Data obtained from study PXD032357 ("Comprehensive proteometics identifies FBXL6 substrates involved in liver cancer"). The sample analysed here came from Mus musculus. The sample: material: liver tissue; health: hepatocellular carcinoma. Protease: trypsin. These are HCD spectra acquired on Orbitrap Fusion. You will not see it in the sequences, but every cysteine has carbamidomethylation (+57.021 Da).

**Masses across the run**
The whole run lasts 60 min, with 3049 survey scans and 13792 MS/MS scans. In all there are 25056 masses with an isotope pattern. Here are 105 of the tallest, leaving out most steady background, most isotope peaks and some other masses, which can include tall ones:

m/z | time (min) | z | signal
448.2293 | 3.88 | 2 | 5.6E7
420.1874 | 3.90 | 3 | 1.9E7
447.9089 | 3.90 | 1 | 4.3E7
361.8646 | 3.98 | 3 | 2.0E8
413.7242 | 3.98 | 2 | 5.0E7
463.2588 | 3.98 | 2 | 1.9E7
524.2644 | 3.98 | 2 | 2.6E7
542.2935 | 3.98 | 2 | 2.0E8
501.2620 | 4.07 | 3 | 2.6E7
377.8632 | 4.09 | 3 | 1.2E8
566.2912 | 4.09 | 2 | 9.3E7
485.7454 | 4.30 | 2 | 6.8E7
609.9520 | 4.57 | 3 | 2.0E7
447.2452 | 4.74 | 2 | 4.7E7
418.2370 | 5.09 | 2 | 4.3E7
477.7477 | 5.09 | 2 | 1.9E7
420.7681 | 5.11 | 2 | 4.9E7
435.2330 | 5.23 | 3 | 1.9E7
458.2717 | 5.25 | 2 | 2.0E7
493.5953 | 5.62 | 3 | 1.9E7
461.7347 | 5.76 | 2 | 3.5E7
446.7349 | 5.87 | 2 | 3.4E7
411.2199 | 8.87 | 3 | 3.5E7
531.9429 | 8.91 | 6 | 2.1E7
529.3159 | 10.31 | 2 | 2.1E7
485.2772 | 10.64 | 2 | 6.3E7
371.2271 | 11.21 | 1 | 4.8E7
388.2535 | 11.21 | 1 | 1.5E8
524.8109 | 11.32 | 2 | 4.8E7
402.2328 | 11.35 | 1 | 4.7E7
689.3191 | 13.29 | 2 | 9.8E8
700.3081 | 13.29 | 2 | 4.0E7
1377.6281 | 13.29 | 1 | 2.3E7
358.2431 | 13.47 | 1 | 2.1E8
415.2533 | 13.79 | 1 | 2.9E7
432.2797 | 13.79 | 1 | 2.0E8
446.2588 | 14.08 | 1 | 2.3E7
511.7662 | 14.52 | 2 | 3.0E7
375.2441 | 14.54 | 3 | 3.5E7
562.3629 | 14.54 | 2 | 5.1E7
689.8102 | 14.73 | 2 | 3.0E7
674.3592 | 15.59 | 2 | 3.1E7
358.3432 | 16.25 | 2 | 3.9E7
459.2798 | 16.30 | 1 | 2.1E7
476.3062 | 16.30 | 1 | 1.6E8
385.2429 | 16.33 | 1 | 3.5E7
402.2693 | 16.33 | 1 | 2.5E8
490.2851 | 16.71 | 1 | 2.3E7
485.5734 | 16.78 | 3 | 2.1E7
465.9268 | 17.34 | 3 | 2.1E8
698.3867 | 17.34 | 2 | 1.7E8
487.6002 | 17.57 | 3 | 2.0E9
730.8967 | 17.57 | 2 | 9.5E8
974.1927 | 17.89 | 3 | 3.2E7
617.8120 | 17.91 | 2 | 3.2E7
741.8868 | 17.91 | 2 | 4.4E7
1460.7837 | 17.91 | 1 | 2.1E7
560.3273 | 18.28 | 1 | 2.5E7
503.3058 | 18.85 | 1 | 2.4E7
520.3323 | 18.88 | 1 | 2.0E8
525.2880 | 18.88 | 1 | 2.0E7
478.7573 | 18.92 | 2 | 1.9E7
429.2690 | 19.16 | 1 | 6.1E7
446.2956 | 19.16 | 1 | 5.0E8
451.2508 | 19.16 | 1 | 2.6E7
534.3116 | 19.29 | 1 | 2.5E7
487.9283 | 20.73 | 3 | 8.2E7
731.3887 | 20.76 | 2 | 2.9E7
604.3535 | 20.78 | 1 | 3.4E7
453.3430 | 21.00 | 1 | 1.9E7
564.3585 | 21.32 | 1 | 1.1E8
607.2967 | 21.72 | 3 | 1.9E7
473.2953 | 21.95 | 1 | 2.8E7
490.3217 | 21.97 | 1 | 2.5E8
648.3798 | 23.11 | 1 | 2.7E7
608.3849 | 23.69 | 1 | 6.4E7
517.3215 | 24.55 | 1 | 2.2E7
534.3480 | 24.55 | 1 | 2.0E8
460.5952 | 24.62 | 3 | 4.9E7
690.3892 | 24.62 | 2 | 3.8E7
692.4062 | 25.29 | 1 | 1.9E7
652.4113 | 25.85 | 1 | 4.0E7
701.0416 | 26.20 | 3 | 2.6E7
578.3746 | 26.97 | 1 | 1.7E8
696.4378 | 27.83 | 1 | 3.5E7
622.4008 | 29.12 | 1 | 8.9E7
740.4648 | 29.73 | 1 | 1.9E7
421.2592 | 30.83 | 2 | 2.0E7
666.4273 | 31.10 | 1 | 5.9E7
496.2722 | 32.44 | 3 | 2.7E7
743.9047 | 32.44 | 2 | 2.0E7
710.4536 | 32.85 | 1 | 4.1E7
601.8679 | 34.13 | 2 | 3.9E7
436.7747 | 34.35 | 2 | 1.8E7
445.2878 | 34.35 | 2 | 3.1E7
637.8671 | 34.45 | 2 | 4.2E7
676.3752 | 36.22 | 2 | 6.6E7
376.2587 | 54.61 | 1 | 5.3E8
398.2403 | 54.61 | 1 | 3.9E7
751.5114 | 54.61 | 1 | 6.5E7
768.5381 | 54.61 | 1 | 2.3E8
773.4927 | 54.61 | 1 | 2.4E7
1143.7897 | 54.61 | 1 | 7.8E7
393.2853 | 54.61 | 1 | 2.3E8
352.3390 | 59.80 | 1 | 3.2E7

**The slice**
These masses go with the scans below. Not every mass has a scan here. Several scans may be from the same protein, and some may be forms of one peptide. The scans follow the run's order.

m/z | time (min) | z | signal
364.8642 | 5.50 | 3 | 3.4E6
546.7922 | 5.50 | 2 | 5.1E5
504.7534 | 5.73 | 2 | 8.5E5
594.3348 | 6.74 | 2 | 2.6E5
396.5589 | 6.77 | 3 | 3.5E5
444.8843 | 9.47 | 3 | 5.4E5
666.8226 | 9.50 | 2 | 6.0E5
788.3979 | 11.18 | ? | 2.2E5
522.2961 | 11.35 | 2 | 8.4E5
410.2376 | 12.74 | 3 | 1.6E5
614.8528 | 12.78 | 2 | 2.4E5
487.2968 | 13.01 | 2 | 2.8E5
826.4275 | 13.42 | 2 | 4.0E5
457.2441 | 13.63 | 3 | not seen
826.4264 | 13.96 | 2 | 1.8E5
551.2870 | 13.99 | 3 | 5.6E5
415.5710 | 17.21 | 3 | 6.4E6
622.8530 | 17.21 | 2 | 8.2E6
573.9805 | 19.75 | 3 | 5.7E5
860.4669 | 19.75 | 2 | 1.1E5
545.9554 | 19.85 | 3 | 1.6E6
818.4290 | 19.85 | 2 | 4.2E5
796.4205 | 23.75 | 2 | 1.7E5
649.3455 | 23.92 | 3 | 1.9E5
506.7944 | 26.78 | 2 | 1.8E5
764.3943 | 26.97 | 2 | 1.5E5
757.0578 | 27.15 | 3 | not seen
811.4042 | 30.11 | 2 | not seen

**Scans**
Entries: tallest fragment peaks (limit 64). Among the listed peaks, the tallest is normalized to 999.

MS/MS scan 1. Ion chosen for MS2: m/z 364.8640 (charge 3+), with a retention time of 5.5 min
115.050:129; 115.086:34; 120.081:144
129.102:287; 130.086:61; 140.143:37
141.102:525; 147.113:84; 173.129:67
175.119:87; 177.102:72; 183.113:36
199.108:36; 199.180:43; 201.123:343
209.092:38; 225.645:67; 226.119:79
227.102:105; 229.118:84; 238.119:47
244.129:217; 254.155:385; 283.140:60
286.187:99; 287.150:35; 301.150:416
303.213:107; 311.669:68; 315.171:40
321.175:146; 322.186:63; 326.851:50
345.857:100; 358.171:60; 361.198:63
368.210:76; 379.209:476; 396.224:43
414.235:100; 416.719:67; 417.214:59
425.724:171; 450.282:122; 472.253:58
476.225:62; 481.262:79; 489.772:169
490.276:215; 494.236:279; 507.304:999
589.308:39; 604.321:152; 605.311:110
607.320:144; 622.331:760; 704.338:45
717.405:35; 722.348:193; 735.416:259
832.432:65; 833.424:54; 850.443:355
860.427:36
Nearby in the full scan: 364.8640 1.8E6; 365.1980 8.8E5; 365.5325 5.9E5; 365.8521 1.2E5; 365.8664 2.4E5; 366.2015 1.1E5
Ranked matches:
- K(+114.04)DLDGFRK	very strong, 99%
From: UTP--glucose-1-phosphate uridylyltransferase (Ugp2, Q91ZJ5)
Assignments: 120.081 is immonium F, 129.102 is y1-H2O, 130.086 is y1-NH3, 147.113 is y1, 201.123 is internal-DL-CO, 225.645 is y3 2+, 229.118 is internal-DL, 254.155 is y4 2+, 286.187 is y2-NH3, 303.213 is y2, 311.669 is y5 2+, 358.171 is b2, 361.198 is internal-GFR, 368.210 is y6 2+, 416.719 is y7-H2O 2+, 417.214 is y7-NH3 2+, 425.724 is y7 2+, 450.282 is y3, 476.225 is internal-DGFR, 490.276 is y4-NH3, 507.304 is y4, 604.321 is y5-H2O, 622.331 is y5, 717.405 is y6-H2O, 735.416 is y6, 832.432 is y7-H2O, 850.443 is y7

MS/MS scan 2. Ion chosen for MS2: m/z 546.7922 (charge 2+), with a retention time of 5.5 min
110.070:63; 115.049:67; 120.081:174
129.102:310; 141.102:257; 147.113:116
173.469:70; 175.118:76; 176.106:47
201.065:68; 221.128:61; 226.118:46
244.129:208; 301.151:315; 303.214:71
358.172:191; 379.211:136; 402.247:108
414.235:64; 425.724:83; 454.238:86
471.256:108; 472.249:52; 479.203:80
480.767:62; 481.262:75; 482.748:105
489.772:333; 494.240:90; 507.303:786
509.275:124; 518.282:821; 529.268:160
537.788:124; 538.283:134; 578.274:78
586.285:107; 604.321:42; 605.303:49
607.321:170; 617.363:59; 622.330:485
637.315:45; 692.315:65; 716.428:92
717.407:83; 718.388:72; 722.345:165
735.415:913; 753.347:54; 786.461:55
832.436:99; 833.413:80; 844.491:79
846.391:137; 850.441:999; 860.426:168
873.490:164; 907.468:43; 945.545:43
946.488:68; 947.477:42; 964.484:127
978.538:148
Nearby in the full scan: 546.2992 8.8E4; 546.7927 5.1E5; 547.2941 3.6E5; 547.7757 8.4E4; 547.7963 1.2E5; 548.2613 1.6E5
The same neutral mass as scan 1, in a different charge state and at about the same time. The peaks in common include that scan's b2, y1, y2, y4, y5, y6, y7 and y7 2+.
Ranked matches:
- K(+114.04)DLDGFRK	very strong, 99%
From: UTP--glucose-1-phosphate uridylyltransferase (Ugp2, Q91ZJ5)
Assignments: 120.081 is immonium F, 129.102 is y1-H2O, 147.113 is y1, 303.214 is y2, 358.172 is b2, 425.724 is y7 2+, 471.256 is b3, 507.303 is y4, 537.788 is prec-H2O 2+, 538.283 is prec-NH3 2+, 586.285 is b4, 604.321 is y5-H2O, 605.303 is y5-NH3, 622.330 is y5, 717.407 is y6-H2O, 718.388 is y6-NH3, 735.415 is y6, 832.436 is y7-H2O, 833.413 is y7-NH3, 850.441 is y7

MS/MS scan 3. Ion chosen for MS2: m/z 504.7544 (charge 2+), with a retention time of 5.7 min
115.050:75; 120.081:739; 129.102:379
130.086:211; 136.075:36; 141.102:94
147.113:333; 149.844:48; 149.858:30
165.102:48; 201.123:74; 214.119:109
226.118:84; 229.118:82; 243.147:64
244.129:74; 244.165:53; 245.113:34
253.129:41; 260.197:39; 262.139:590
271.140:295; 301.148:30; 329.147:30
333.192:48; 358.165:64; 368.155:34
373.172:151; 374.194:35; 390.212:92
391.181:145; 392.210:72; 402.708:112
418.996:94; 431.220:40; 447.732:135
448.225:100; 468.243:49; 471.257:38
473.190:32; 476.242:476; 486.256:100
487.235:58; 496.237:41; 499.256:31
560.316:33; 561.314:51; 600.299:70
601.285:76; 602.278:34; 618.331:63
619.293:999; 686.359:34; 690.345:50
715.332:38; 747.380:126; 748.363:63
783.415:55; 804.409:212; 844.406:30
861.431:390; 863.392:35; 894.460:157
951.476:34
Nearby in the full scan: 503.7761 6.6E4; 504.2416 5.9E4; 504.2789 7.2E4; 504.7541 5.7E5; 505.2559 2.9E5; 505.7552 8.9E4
Ranked matches:
- FK(+114.04)DLEDK	very strong, 98%
From: Ubiquitin carboxyl-terminal hydrolase 14 (Usp14, Q9JMA1)
Assignments: 120.081 is immonium F, 129.102 is y1-H2O, 130.086 is y1-NH3, 147.113 is y1, 201.123 is internal-DL-CO, 229.118 is internal-DL, 244.129 is y2-H2O, 245.113 is y2-NH3, 262.139 is y2, 301.148 is b4-NH3 2+, 373.172 is y3-H2O, 374.194 is b5 2+, 390.212 is b2, 391.181 is y3, 431.220 is y6 2+, 471.257 is internal-K(+114.04)DL, 473.190 is internal-DLED, 486.256 is y4-H2O, 487.235 is b3-H2O, 496.237 is prec-NH3 2+, 600.299 is internal-K(+114.04)DLE, 601.285 is y5-H2O, 602.278 is y5-NH3, 618.331 is b4, 619.293 is y5, 747.380 is b5, 844.406 is y6-NH3, 861.431 is y6

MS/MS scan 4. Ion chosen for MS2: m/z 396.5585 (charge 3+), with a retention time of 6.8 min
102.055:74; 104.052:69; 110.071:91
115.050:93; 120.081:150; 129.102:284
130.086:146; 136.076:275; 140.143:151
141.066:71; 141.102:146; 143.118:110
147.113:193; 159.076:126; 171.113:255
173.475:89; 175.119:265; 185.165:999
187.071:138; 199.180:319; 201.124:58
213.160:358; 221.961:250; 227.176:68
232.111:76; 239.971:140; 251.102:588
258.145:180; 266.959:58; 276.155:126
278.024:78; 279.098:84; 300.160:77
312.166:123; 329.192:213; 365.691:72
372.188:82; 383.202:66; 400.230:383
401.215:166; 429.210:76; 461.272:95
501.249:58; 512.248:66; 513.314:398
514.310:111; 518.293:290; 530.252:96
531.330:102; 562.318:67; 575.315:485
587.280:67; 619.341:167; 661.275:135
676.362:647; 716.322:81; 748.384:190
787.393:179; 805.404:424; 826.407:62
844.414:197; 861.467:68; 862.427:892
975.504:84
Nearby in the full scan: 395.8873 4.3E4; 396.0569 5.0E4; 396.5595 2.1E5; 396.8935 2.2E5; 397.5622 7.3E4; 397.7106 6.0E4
Ranked matches:
- VLLGETGK(+114.04)EK	very strong, 99%
From: Small ribosomal subunit protein uS17 (Rps11, P62281)
Assignments: 102.055 is immonium E, 129.102 is y1-H2O, 130.086 is y1-NH3, 141.066 is internal-TG-H2O, 143.118 is internal-LG-CO, 147.113 is y1, 159.076 is internal-TG, 171.113 is internal-LG, 185.165 is a2, 187.071 is internal-GE, 199.180 is internal-LL-CO, 213.160 is b2, 227.176 is internal-LL, 258.145 is y2-H2O, 276.155 is y2, 372.188 is internal-K(+114.04)E, 383.202 is internal-TGK(+114.04)-H2O, 401.215 is internal-TGK(+114.04), 429.210 is internal-GK(+114.04)E, 518.293 is y3, 530.252 is internal-ETGK(+114.04), 575.315 is y4, 676.362 is y5, 787.393 is y6-H2O, 805.404 is y6, 844.414 is y7-H2O, 862.427 is y7, 975.504 is y8

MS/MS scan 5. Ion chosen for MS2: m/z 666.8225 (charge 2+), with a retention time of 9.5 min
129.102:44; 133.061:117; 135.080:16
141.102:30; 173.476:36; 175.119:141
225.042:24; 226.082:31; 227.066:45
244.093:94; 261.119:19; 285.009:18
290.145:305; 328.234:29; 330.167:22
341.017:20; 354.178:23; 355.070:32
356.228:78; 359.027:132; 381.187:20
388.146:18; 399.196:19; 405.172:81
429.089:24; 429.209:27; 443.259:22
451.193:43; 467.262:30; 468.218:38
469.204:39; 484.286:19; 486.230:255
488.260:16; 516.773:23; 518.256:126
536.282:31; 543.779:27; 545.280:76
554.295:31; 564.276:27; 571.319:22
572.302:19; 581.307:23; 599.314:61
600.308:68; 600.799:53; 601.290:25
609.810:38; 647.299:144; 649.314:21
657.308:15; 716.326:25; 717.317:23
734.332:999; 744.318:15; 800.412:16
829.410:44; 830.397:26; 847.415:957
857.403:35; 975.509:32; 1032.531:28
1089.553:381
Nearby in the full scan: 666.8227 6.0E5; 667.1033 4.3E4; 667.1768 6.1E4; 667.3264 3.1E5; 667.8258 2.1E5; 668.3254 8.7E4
Ranked matches:
- DQK(+114.04)LSELDDR	very strong, 99%
From: Vesicle-associated membrane protein 1 (Vamp1, Q62442) (or a close relative)
Assignments: 175.119 is y1, 226.082 is b2-H2O, 227.066 is b2-NH3, 244.093 is b2, 290.145 is y2, 328.234 is internal-K(+114.04)L-CO, 330.167 is internal-LSE, 356.228 is internal-K(+114.04)L, 388.146 is y3-NH3, 399.196 is b6-H2O 2+, 405.172 is y3, 443.259 is internal-K(+114.04)LS, 468.218 is b3-H2O, 469.204 is b3-NH3, 484.286 is internal-QK(+114.04)L, 486.230 is b3, 518.256 is y4, 545.280 is y8 2+, 571.319 is a4, 572.302 is internal-K(+114.04)LSE, 581.307 is b4-H2O, 599.314 is b4, 600.308 is y9-H2O 2+, 600.799 is y9-NH3 2+, 647.299 is y5, 716.326 is y6-H2O, 734.332 is y6, 829.410 is y7-H2O, 847.415 is y7, 1089.553 is y8

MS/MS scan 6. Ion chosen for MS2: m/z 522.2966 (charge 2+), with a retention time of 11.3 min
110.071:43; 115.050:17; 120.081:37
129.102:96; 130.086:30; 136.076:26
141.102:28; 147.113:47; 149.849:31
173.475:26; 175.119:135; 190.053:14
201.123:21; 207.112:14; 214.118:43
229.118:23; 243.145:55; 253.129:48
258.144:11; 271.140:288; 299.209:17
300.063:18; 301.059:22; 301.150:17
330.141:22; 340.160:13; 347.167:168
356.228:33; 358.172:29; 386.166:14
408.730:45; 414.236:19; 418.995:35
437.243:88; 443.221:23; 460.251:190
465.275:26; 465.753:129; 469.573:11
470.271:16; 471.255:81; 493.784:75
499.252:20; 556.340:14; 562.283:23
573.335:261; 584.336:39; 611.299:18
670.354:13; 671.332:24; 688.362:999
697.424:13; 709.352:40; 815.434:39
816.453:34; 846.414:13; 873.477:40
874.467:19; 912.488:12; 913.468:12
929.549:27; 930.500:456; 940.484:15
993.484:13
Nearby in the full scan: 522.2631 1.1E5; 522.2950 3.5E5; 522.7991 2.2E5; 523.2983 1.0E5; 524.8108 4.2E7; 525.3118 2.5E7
Ranked matches:
- IK(+114.04)DILGDR	very strong, 99%
From: Amine oxidase [flavin-containing] B (Maob, Q8BW75)
Assignments: 175.119 is y1, 201.123 is internal-DI-CO, 229.118 is internal-DI, 330.141 is y3-NH3, 347.167 is y3, 356.228 is b2, 358.172 is internal-K(+114.04)D, 443.221 is y4-NH3, 460.251 is y4, 465.753 is y7 2+, 471.255 is b3, 556.340 is a4, 573.335 is y5, 584.336 is b4, 670.354 is y6-H2O, 671.332 is y6-NH3, 688.362 is y6, 697.424 is b5, 912.488 is y7-H2O, 913.468 is y7-NH3, 930.500 is y7

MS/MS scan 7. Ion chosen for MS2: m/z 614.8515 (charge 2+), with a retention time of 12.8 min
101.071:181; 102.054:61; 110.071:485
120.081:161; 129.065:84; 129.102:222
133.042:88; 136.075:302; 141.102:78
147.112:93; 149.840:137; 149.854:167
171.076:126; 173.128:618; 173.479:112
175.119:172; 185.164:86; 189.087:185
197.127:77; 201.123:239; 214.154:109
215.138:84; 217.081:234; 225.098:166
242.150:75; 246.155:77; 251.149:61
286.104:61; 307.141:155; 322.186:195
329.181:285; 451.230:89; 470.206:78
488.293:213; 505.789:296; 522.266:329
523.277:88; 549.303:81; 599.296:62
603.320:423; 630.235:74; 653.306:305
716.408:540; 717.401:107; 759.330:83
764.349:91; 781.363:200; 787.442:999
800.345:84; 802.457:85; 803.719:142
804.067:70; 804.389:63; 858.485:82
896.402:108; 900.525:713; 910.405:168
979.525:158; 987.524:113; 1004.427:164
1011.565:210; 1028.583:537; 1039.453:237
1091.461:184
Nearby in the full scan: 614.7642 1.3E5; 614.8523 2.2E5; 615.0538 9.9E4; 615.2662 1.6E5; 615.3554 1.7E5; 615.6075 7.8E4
Ranked matches:
- TVQLALDK(+114.04)AR	very strong, 99%
From: Bile salt export pump (Abcb11, Q9QY30)
Assignments: 101.071 is immonium Q, 173.128 is a2, 175.119 is y1, 201.123 is b2, 214.154 is internal-QL-CO, 242.150 is internal-QL, 246.155 is y2, 329.181 is b3, 488.293 is y3, 505.789 is y8-H2O 2+, 603.320 is y4, 716.408 is y5, 787.442 is y6, 900.525 is y7, 1011.565 is y8-NH3, 1028.583 is y8

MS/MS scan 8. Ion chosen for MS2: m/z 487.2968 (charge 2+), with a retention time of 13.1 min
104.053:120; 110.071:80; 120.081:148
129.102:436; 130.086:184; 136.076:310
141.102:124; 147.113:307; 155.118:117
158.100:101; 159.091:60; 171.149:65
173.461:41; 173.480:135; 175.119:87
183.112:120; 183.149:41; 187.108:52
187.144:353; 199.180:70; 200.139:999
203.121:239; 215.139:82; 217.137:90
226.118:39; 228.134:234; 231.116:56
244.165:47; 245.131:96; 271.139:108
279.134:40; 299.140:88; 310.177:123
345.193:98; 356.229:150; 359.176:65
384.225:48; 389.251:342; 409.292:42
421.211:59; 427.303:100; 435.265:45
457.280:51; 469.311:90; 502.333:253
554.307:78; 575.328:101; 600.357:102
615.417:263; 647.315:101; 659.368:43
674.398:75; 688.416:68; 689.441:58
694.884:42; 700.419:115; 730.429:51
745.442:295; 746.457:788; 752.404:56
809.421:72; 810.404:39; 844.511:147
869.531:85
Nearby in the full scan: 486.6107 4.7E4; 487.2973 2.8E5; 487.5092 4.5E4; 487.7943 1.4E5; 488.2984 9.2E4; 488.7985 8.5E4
Ranked matches:
- NIMLLK(+114.04)K	very strong, 99%
From: Cold shock domain-containing protein E1 (Csde1, Q91W50)
Assignments: 104.053 is immonium M, 129.102 is y1-H2O, 130.086 is y1-NH3, 147.113 is y1, 200.139 is a2, 228.134 is b2, 359.176 is b3, 389.251 is y2, 469.311 is internal-LLK(+114.04), 502.333 is y3, 600.357 is internal-MLLK(+114.04), 615.417 is y4, 746.457 is y5

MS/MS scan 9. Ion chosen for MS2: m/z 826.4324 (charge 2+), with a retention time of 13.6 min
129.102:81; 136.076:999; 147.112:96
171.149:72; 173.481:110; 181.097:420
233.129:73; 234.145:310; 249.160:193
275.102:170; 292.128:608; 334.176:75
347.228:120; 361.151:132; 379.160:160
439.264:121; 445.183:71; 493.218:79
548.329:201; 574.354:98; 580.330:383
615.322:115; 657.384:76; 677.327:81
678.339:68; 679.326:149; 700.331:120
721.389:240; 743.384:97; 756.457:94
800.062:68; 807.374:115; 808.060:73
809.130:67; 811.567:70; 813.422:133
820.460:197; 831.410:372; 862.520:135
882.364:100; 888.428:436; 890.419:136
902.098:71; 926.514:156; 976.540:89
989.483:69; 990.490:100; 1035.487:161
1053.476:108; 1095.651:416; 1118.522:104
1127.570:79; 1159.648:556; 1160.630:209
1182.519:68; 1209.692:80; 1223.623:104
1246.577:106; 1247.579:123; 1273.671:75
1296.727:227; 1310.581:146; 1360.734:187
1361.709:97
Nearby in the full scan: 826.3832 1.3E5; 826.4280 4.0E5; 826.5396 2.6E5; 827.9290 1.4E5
Ranked matches:
- YQSNPK(+114.04)VM(+15.99)NLISK	strong, 90%
From: Hsc70-interacting protein (St13, Q99L47)
Assignments: 129.102 is y1-H2O, 136.076 is immonium Y, 147.112 is y1, 234.145 is y2, 275.102 is b2-NH3, 292.128 is b2, 347.228 is y3, 361.151 is b3-H2O, 379.160 is b3, 439.264 is internal-PK(+114.04)V, 548.329 is y9-CH4SO 2+, 574.354 is y5, 580.330 is y9 2+, 721.389 is y6, 756.457 is y7-CH4SO, 813.422 is internal-PK(+114.04)VM(+15.99)NL, 820.460 is y7, 1095.651 is y9-CH4SO, 1159.648 is y9, 1209.692 is y10-CH4SO, 1296.727 is y11-CH4SO, 1360.734 is y11

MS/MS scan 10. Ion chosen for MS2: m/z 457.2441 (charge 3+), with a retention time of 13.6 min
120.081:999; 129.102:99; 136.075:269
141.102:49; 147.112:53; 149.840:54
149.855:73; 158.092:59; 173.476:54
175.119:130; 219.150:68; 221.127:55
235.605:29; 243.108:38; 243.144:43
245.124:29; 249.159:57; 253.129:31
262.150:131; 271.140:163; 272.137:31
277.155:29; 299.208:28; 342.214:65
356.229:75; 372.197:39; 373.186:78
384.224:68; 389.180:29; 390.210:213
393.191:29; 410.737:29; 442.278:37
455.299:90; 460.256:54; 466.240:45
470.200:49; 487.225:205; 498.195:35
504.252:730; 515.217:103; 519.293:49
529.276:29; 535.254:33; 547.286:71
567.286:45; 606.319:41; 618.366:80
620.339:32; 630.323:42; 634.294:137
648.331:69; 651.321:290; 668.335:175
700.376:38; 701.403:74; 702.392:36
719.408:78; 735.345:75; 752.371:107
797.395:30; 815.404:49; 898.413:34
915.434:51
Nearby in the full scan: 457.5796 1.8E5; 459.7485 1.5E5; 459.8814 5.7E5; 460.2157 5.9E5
Ranked matches:
- VK(+114.04)IYTFNQSR	very strong, 99%
From: UTP--glucose-1-phosphate uridylyltransferase (Ugp2, Q91ZJ5)
Assignments: 120.081 is immonium F, 136.075 is immonium Y, 158.092 is y1-NH3, 175.119 is y1, 219.150 is b3-H2O 2+, 243.108 is internal-NQ, 245.124 is y2-NH3, 249.159 is internal-IY-CO, 262.150 is y2, 277.155 is internal-IY, 342.214 is b2, 356.229 is internal-K(+114.04)I, 372.197 is y3-H2O, 373.186 is y3-NH3, 390.210 is y3, 455.299 is b3, 487.225 is y4-NH3, 504.252 is y4, 519.293 is internal-K(+114.04)IY, 618.366 is b4, 620.339 is internal-K(+114.04)IYT, 634.294 is y5-NH3, 651.321 is y5, 701.403 is b5-H2O, 719.408 is b5, 735.345 is y6-NH3, 752.371 is y6, 898.413 is y7-NH3, 915.434 is y7

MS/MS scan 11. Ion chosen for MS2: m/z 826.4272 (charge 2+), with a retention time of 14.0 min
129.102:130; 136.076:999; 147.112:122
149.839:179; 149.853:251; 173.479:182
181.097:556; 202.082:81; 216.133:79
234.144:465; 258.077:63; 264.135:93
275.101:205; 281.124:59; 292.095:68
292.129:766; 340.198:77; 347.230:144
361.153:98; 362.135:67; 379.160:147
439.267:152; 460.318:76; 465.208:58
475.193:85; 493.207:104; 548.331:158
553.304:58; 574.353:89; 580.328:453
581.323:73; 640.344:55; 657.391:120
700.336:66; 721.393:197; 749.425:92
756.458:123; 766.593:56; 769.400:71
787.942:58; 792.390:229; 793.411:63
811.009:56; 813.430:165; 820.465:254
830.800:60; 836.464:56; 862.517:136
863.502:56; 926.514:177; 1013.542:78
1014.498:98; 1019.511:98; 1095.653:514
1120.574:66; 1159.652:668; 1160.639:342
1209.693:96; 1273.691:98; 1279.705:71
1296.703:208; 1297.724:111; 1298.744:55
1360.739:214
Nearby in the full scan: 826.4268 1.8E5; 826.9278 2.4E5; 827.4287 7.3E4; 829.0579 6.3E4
Same precursor as scan 9 and at about the same time. Recurring here: that scan's y2, y3, y5, y6, y7, y9, y9 2+ and y11.
Ranked matches:
- YQSNPK(+114.04)VM(+15.99)NLISK	very strong, 99%
From: Hsc70-interacting protein (St13, Q99L47)
Assignments: 129.102 is y1-H2O, 136.076 is immonium Y, 147.112 is y1, 202.082 is internal-SN, 216.133 is y2-H2O, 234.144 is y2, 264.135 is a2, 275.101 is b2-NH3, 292.129 is b2, 340.198 is internal-PK(+114.04), 347.230 is y3, 361.153 is b3-H2O, 362.135 is b3-NH3, 379.160 is b3, 439.267 is internal-PK(+114.04)V, 460.318 is y4, 465.208 is a4, 475.193 is b4-H2O, 493.207 is b4, 548.331 is y9-CH4SO 2+, 574.353 is y5, 580.328 is y9 2+, 657.391 is y6-CH4SO, 721.393 is y6, 756.458 is y7-CH4SO, 813.430 is internal-PK(+114.04)VM(+15.99)NL, 820.465 is y7, 1014.498 is b8-CH4SO, 1095.653 is y9-CH4SO, 1159.652 is y9, 1209.693 is y10-CH4SO, 1273.691 is y10, 1360.739 is y11

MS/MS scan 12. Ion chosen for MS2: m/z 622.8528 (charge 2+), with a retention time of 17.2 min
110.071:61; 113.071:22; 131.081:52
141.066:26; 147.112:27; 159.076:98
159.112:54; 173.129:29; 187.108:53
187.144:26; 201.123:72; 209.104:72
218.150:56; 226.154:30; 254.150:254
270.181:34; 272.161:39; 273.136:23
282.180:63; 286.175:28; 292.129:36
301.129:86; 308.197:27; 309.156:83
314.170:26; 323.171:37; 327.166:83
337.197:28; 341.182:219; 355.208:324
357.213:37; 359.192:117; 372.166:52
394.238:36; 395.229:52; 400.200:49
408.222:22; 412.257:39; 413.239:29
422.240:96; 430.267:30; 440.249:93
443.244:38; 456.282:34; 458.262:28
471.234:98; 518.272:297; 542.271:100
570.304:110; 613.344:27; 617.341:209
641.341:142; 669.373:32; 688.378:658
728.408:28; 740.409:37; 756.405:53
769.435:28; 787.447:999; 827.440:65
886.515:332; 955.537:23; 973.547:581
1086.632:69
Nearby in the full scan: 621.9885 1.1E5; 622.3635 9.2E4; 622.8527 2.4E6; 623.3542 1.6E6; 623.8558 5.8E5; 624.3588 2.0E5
Ranked matches:
- GTLSVVAVYHAK	very strong, 99%
From: Complement C3 (C3, P01027)
Assignments: 110.071 is immonium H, 131.081 is a2, 141.066 is b2-H2O, 147.112 is y1, 159.076 is b2, 159.112 is internal-SV-CO, 187.108 is internal-SV, 201.123 is y2-NH3, 209.104 is internal-HA, 218.150 is y2, 254.150 is b3-H2O, 270.181 is internal-VVA, 272.161 is b3, 273.136 is internal-YH-CO, 286.175 is internal-SVV, 301.129 is internal-YH, 337.197 is y3-H2O, 341.182 is b4-H2O, 355.208 is y3, 357.213 is internal-SVVA, 359.192 is b4, 372.166 is internal-YHA, 400.200 is internal-VYH, 430.267 is a5, 440.249 is b5-H2O, 458.262 is b5, 471.234 is internal-AVYH, 518.272 is y4, 617.341 is y5, 688.378 is y6, 787.447 is y7, 886.515 is y8, 955.537 is y9-H2O, 973.547 is y9, 1086.632 is y10

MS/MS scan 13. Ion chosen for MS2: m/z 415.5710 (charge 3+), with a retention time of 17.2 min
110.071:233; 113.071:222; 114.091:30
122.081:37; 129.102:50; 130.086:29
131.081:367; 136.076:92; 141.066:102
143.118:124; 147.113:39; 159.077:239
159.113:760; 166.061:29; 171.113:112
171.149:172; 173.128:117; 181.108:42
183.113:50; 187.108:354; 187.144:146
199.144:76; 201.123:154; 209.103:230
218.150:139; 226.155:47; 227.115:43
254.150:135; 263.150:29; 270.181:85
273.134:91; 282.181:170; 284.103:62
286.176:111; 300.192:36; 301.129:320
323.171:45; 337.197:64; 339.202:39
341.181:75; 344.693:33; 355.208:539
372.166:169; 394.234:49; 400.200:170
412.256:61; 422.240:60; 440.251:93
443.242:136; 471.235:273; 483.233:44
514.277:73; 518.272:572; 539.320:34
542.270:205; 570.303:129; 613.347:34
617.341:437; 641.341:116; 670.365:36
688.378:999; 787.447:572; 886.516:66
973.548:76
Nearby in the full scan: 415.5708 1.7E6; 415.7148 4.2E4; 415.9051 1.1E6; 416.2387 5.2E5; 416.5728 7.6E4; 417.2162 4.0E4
Same neutral mass as scan 12, at another charge and at about the same time. Recurring here: scan 12's y2, y3, y4, y5, y6, y7, y8 and y9.
Ranked matches:
- GTLSVVAVYHAK	very strong, 99%
From: Complement C3 (C3, P01027)
Assignments: 110.071 is immonium H, 129.102 is y1-H2O, 130.086 is y1-NH3, 131.081 is a2, 136.076 is immonium Y, 141.066 is b2-H2O, 143.118 is internal-VA-CO, 147.113 is y1, 159.077 is b2, 159.113 is internal-SV-CO, 171.113 is internal-VA, 171.149 is internal-VV-CO, 181.108 is internal-HA-CO, 187.108 is internal-SV, 199.144 is internal-VV, 201.123 is y2-NH3, 209.103 is internal-HA, 218.150 is y2, 254.150 is b3-H2O, 270.181 is internal-VVA, 273.134 is internal-YH-CO, 282.181 is internal-LSV-H2O, 286.176 is internal-SVV, 300.192 is internal-LSV, 301.129 is internal-YH, 337.197 is y3-H2O, 341.181 is b4-H2O, 344.693 is y6 2+, 355.208 is y3, 372.166 is internal-YHA, 400.200 is internal-VYH, 440.251 is b5-H2O, 471.235 is internal-AVYH, 514.277 is b10 2+, 518.272 is y4, 539.320 is b6-H2O, 617.341 is y5, 688.378 is y6, 787.447 is y7, 886.516 is y8, 973.548 is y9

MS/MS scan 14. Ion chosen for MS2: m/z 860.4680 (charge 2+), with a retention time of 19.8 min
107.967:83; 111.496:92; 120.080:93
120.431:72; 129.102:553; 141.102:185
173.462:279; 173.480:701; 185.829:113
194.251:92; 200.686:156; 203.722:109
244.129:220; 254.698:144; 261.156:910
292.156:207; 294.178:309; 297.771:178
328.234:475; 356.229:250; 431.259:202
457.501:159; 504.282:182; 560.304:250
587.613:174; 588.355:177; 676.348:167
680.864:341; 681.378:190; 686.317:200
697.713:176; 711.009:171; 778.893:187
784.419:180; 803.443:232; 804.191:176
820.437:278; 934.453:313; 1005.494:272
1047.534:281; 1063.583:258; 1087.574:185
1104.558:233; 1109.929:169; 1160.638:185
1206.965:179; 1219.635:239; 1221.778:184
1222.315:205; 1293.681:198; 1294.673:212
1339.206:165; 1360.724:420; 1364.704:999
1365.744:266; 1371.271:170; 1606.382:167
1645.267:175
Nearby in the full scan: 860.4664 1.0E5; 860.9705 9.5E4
Ranked matches:
- K(+114.04)IATEKDFLEAVNK	very strong, 99%
From: 26S proteasome regulatory subunit 7 (Psmc2, P46471)
Assignments: 120.080 is immonium F, 129.102 is y1-H2O, 244.129 is y2-NH3, 261.156 is y2, 328.234 is a2, 356.229 is b2, 431.259 is y4, 504.282 is internal-KDFL, 560.304 is y5, 680.864 is b11 2+, 778.893 is b13-NH3 2+, 803.443 is y7-NH3, 1047.534 is b8, 1063.583 is y9, 1160.638 is b9, 1293.681 is y11, 1294.673 is y11 iso1, 1360.724 is b11, 1364.704 is y12

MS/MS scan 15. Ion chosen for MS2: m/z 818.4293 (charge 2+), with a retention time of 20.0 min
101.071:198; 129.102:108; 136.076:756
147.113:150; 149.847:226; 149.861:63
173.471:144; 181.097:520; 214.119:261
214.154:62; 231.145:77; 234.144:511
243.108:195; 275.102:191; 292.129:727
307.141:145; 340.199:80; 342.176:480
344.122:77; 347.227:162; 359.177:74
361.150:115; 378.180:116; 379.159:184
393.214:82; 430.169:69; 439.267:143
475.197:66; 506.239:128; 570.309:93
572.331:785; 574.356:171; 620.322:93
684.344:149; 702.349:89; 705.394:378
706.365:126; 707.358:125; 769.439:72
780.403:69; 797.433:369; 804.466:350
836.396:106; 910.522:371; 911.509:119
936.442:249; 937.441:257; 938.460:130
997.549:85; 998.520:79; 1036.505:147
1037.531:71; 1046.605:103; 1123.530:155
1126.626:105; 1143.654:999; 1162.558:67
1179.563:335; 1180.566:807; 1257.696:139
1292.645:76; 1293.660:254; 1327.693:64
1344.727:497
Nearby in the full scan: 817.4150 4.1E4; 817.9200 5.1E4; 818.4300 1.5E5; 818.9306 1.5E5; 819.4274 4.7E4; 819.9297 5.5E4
Relative to scan 11, this peptide measures about 16.00 Da lighter. The peaks in common include that scan's b2, b3, y1, y2, y3 and y5. Moved by the same mass, divided by the ion's charge: that scan's y6 to 705.394, y7 to 804.466, y9 to 1143.654, y9 2+ to 572.331, y10 to 1257.696.
Ranked matches:
- YQSNPK(+114.04)VMNLISK	very strong, 99%
From: Hsc70-interacting protein (St13, Q99L47)
Assignments: 101.071 is immonium Q, 129.102 is y1-H2O, 136.076 is immonium Y, 147.113 is y1, 234.144 is y2, 275.102 is b2-NH3, 292.129 is b2, 340.199 is internal-PK(+114.04), 347.227 is y3, 359.177 is internal-MNL, 361.150 is b3-H2O, 379.159 is b3, 439.267 is internal-PK(+114.04)V, 475.197 is b4-H2O, 570.309 is internal-PK(+114.04)VM, 572.331 is y9 2+, 574.356 is y5, 684.344 is internal-PK(+114.04)VMN, 705.394 is y6, 797.433 is internal-PK(+114.04)VMNL, 804.466 is y7, 1046.605 is y8, 1126.626 is y9-NH3, 1143.654 is y9, 1257.696 is y10, 1327.693 is y11-NH3, 1344.727 is y11
Apparently also in the isolation window: VNQIGSVTESLQACK, charge 2, m/z 817.41; its peaks: 214.119 is b2, 307.141 is y2, 342.176 is b3, 378.180 is y3, 506.239 is y4, 936.442 is y8, 1179.563 is y11, 1292.645 is y12

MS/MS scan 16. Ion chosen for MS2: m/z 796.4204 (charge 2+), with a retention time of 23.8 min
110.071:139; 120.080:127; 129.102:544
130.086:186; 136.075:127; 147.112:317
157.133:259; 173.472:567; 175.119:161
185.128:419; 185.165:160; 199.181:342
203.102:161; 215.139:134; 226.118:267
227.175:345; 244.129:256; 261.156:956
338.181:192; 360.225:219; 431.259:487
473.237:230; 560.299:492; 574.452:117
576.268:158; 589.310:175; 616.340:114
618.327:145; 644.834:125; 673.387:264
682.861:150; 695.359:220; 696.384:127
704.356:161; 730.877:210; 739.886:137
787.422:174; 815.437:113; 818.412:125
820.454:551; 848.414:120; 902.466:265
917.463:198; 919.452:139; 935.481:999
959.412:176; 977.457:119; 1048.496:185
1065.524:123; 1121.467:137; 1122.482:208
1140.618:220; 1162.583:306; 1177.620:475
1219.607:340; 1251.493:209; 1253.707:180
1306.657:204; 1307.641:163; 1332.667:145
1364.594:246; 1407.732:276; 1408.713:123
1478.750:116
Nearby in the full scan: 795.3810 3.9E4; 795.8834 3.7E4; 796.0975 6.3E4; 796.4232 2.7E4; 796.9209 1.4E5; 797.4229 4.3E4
Compared with scan 14, this peptide measures about 128.10 Da lighter. The peaks in common include that scan's y2, y4 and y5. Shifted by that mass: scan 14's b8 to 919.452 (b7 here), y9 to 935.481 (y8 here).
Ranked matches:
- IATEK(+114.04)DFLEAVNK	very strong, 99%
From: 26S proteasome regulatory subunit 7 (Psmc2, P46471)
Assignments: 120.080 is immonium F, 129.102 is y1-H2O, 130.086 is y1-NH3, 147.112 is y1, 157.133 is a2, 185.128 is b2, 244.129 is y2-NH3, 261.156 is y2, 360.225 is y3, 431.259 is y4, 473.237 is internal-TEK(+114.04), 560.299 is y5, 589.310 is y9 2+, 618.327 is internal-K(+114.04)DFL, 644.834 is y10-H2O 2+, 673.387 is y6, 695.359 is y11-H2O 2+, 704.356 is y11 2+, 730.877 is y12-H2O 2+, 739.886 is y12 2+, 787.422 is prec-H2O 2+, 820.454 is y7, 917.463 is y8-H2O, 919.452 is b7, 935.481 is y8, 1177.620 is y9, 1306.657 is y10, 1407.732 is y11, 1478.750 is y12

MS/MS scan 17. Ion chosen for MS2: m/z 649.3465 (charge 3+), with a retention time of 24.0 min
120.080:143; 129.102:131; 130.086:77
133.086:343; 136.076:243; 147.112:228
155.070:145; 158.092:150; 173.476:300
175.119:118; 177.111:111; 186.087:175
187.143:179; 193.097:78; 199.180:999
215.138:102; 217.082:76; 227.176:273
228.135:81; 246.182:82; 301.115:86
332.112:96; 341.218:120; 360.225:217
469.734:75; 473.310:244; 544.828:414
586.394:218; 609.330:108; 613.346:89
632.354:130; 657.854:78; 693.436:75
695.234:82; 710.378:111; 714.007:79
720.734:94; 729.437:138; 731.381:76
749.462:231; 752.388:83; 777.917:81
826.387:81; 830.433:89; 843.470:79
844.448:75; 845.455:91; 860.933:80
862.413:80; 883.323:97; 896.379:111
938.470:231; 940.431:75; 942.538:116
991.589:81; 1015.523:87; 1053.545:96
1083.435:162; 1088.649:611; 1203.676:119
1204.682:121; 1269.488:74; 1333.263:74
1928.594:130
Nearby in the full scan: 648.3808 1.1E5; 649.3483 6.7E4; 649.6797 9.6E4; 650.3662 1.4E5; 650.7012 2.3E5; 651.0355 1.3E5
Ranked matches:
- IINADSEDPK(+114.04)YIINVK	very strong, 99%
From: 26S proteasome regulatory subunit 7 (Psmc2, P46471)
Assignments: 129.102 is y1-H2O, 130.086 is y1-NH3, 136.076 is immonium Y, 147.112 is y1, 158.092 is internal-NA-CO, 186.087 is internal-NA, 199.180 is a2, 217.082 is internal-SE, 227.176 is b2, 228.135 is internal-IN, 246.182 is y2, 301.115 is internal-NAD, 332.112 is internal-DSE, 341.218 is b3, 360.225 is y3, 473.310 is y4, 544.828 is y8 2+, 586.394 is y5, 657.854 is y10-H2O 2+, 710.378 is y11 2+, 749.462 is y6, 843.470 is internal-PK(+114.04)YIIN, 991.589 is y7, 1088.649 is y8, 1203.676 is y9, 1204.682 is y9 iso1

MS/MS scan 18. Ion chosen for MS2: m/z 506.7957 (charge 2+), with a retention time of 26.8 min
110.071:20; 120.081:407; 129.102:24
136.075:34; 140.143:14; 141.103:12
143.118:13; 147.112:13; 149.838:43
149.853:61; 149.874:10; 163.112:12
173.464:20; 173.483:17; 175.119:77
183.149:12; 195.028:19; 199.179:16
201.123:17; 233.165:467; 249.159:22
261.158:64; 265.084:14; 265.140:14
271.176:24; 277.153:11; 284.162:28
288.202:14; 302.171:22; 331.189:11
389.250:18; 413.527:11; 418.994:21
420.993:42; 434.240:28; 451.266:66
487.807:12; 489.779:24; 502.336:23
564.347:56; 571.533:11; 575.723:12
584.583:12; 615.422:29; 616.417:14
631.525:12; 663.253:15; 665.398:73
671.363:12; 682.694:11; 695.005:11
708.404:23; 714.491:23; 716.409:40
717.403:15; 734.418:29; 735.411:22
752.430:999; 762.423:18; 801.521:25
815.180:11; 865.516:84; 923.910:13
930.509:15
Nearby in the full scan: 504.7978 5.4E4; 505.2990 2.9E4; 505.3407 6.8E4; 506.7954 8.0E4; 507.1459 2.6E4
Ranked matches:
- FISTIYLR	very strong, 99%
From: Molybdenum cofactor sulfurase (Mocos, Q14CH1)
Assignments: 120.081 is immonium F, 136.075 is immonium Y, 175.119 is y1, 201.123 is internal-IS, 233.165 is a2, 249.159 is internal-IY-CO, 261.158 is b2, 271.176 is y2-NH3, 277.153 is internal-IY, 284.162 is internal-IST-H2O, 288.202 is y2, 302.171 is internal-IST, 434.240 is y3-NH3, 451.266 is y3, 564.347 is y4, 665.398 is y5, 734.418 is y6-H2O, 735.411 is y6-NH3, 752.430 is y6, 865.516 is y7

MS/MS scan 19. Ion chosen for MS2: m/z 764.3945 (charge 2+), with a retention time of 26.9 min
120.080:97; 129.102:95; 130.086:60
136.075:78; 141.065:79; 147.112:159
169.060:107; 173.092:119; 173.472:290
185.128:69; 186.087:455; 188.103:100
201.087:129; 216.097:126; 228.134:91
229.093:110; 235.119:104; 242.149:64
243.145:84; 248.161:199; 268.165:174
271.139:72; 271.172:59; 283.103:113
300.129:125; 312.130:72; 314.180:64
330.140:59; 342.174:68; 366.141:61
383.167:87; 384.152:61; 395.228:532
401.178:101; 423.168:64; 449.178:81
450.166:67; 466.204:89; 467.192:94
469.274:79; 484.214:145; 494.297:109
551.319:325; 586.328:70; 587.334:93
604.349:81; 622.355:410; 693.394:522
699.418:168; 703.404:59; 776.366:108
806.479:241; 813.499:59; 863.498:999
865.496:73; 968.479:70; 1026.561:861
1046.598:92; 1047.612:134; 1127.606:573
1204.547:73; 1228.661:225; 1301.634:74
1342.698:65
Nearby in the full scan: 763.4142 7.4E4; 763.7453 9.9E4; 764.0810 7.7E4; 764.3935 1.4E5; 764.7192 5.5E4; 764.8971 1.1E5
Ranked matches:
- ANNTTYGLAAGVFTK	very strong, 99%
From: Aldehyde dehydrogenase, cytosolic 1 (Aldh1a7, O35945)
Assignments: 120.080 is immonium F, 129.102 is y1-H2O, 130.086 is y1-NH3, 136.075 is immonium Y, 147.112 is y1, 169.060 is b2-NH3, 185.128 is internal-LA, 186.087 is b2, 188.103 is internal-NT-CO, 216.097 is internal-NT, 228.134 is internal-AGV, 229.093 is internal-NN, 242.149 is internal-GLA, 248.161 is y2, 283.103 is b3-NH3, 300.129 is b3, 312.130 is internal-NNT-H2O, 330.140 is internal-NNT, 383.167 is b4-H2O, 384.152 is b4-NH3, 395.228 is y3, 401.178 is b4, 484.214 is b5-H2O, 494.297 is y4, 551.319 is y5, 604.349 is y6-H2O, 622.355 is y6, 693.394 is y7, 806.479 is y8, 863.498 is y9, 1026.561 is y10, 1127.606 is y11, 1228.661 is y12, 1342.698 is y13

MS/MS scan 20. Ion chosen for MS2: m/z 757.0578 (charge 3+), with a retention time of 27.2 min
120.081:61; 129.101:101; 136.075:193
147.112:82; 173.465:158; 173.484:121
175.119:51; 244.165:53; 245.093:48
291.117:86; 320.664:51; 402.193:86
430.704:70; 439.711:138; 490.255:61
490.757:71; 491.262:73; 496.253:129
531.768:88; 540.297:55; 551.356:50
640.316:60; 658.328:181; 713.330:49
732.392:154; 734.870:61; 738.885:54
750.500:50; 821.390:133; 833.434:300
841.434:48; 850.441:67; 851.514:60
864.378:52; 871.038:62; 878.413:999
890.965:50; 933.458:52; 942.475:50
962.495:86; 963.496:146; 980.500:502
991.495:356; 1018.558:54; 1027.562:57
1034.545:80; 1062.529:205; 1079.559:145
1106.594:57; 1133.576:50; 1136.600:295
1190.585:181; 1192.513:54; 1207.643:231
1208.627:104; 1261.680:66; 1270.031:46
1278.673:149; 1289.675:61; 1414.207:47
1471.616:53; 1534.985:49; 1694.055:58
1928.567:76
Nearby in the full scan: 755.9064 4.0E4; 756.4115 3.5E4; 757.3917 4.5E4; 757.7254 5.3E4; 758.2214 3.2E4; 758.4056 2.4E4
Ranked matches:
- RANNTTYGLAAGVFTK(+114.04)DLDK	very strong, 98%
From: Aldehyde dehydrogenase, cytosolic 1 (Aldh1a7, O35945)
Assignments: 120.081 is immonium F, 129.101 is y1-H2O, 136.075 is immonium Y, 147.112 is y1, 320.664 is b6-H2O 2+, 402.193 is b7-H2O 2+, 430.704 is b8-H2O 2+, 439.711 is b8 2+, 490.255 is y4, 490.757 is y7 2+, 491.262 is internal-FTK(+114.04), 496.253 is b9 2+, 531.768 is b10 2+, 540.297 is y8 2+, 640.316 is b6-H2O, 658.328 is b6, 732.392 is y5, 821.390 is b7, 833.434 is y6, 878.413 is b8, 962.495 is y7-H2O, 963.496 is y7-NH3, 980.500 is y7, 991.495 is b9, 1034.545 is a10, 1062.529 is b10, 1079.559 is y8, 1133.576 is b11, 1136.600 is y9, 1190.585 is b12, 1207.643 is y10, 1278.673 is y11, 1289.675 is b13

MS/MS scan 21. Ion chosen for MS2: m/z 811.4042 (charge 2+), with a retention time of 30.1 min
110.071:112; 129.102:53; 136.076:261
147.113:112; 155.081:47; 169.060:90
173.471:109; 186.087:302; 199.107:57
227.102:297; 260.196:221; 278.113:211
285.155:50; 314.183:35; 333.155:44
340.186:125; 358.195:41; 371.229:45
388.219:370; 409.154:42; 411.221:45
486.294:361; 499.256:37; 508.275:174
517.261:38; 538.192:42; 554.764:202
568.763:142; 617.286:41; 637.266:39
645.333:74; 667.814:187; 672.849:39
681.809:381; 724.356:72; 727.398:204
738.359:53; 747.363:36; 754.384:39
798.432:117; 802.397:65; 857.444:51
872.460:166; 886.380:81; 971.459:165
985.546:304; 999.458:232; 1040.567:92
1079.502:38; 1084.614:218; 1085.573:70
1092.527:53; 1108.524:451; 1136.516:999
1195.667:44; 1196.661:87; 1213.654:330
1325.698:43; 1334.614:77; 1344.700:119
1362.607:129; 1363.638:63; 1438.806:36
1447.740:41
Ranked matches: not identified

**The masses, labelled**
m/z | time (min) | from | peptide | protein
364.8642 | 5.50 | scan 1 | K(+114.04)DLDGFRK | Ugp2
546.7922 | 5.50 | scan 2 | K(+114.04)DLDGFRK | Ugp2
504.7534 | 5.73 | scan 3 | FK(+114.04)DLEDK | Usp14
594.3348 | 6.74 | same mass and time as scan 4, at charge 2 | VLLGETGK(+114.04)EK | Rps11
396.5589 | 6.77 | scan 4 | VLLGETGK(+114.04)EK | Rps11
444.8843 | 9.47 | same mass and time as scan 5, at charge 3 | DQK(+114.04)LSELDDR | Vamp1 (or a close relative)
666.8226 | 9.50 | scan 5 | DQK(+114.04)LSELDDR | Vamp1 (or a close relative)
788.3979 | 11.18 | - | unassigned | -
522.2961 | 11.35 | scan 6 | IK(+114.04)DILGDR | Maob
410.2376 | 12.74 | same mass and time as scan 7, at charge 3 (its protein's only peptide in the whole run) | TVQLALDK(+114.04)AR | Abcb11 (rests on one peptide)
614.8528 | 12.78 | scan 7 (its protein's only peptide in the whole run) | TVQLALDK(+114.04)AR | Abcb11 (rests on one peptide)
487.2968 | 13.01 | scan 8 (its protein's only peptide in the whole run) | NIMLLK(+114.04)K | Csde1 (rests on one peptide)
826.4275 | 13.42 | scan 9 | YQSNPK(+114.04)VM(+15.99)NLISK | St13
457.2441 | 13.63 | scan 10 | VK(+114.04)IYTFNQSR | Ugp2
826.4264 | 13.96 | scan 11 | YQSNPK(+114.04)VM(+15.99)NLISK | St13
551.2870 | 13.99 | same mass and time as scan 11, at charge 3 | YQSNPK(+114.04)VM(+15.99)NLISK | St13
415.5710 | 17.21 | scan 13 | GTLSVVAVYHAK | C3
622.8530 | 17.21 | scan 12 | GTLSVVAVYHAK | C3
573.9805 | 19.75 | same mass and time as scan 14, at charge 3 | K(+114.04)IATEKDFLEAVNK | Psmc2
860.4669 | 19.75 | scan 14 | K(+114.04)IATEKDFLEAVNK | Psmc2
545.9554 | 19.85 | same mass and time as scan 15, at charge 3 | YQSNPK(+114.04)VMNLISK | St13
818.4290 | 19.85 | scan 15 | YQSNPK(+114.04)VMNLISK | St13
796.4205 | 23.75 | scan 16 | IATEK(+114.04)DFLEAVNK | Psmc2
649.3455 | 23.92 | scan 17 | IINADSEDPK(+114.04)YIINVK | Psmc2
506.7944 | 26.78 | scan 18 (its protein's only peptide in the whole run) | FISTIYLR | Mocos (rests on one peptide)
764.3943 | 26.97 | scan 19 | ANNTTYGLAAGVFTK | Aldh1a7
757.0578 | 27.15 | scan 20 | RANNTTYGLAAGVFTK(+114.04)DLDK | Aldh1a7
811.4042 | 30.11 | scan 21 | unassigned | -

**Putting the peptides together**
- Scans 1, 2 and 10: 2 peptides of UTP--glucose-1-phosphate uridylyltransferase (Ugp2, Q91ZJ5). These scans cover residues 53-60 and 183-192 of its 508 residues.
- Scans 14, 16 and 17: 3 peptides of 26S proteasome regulatory subunit 7 (Psmc2, P46471). These scans cover residues 101-116 and 402-415 of its 433 residues.
- Scans 19 and 20: 2 peptides of Aldehyde dehydrogenase, cytosolic 1 (Aldh1a7, O35945). These scans cover residues 420-439 of its 501 residues.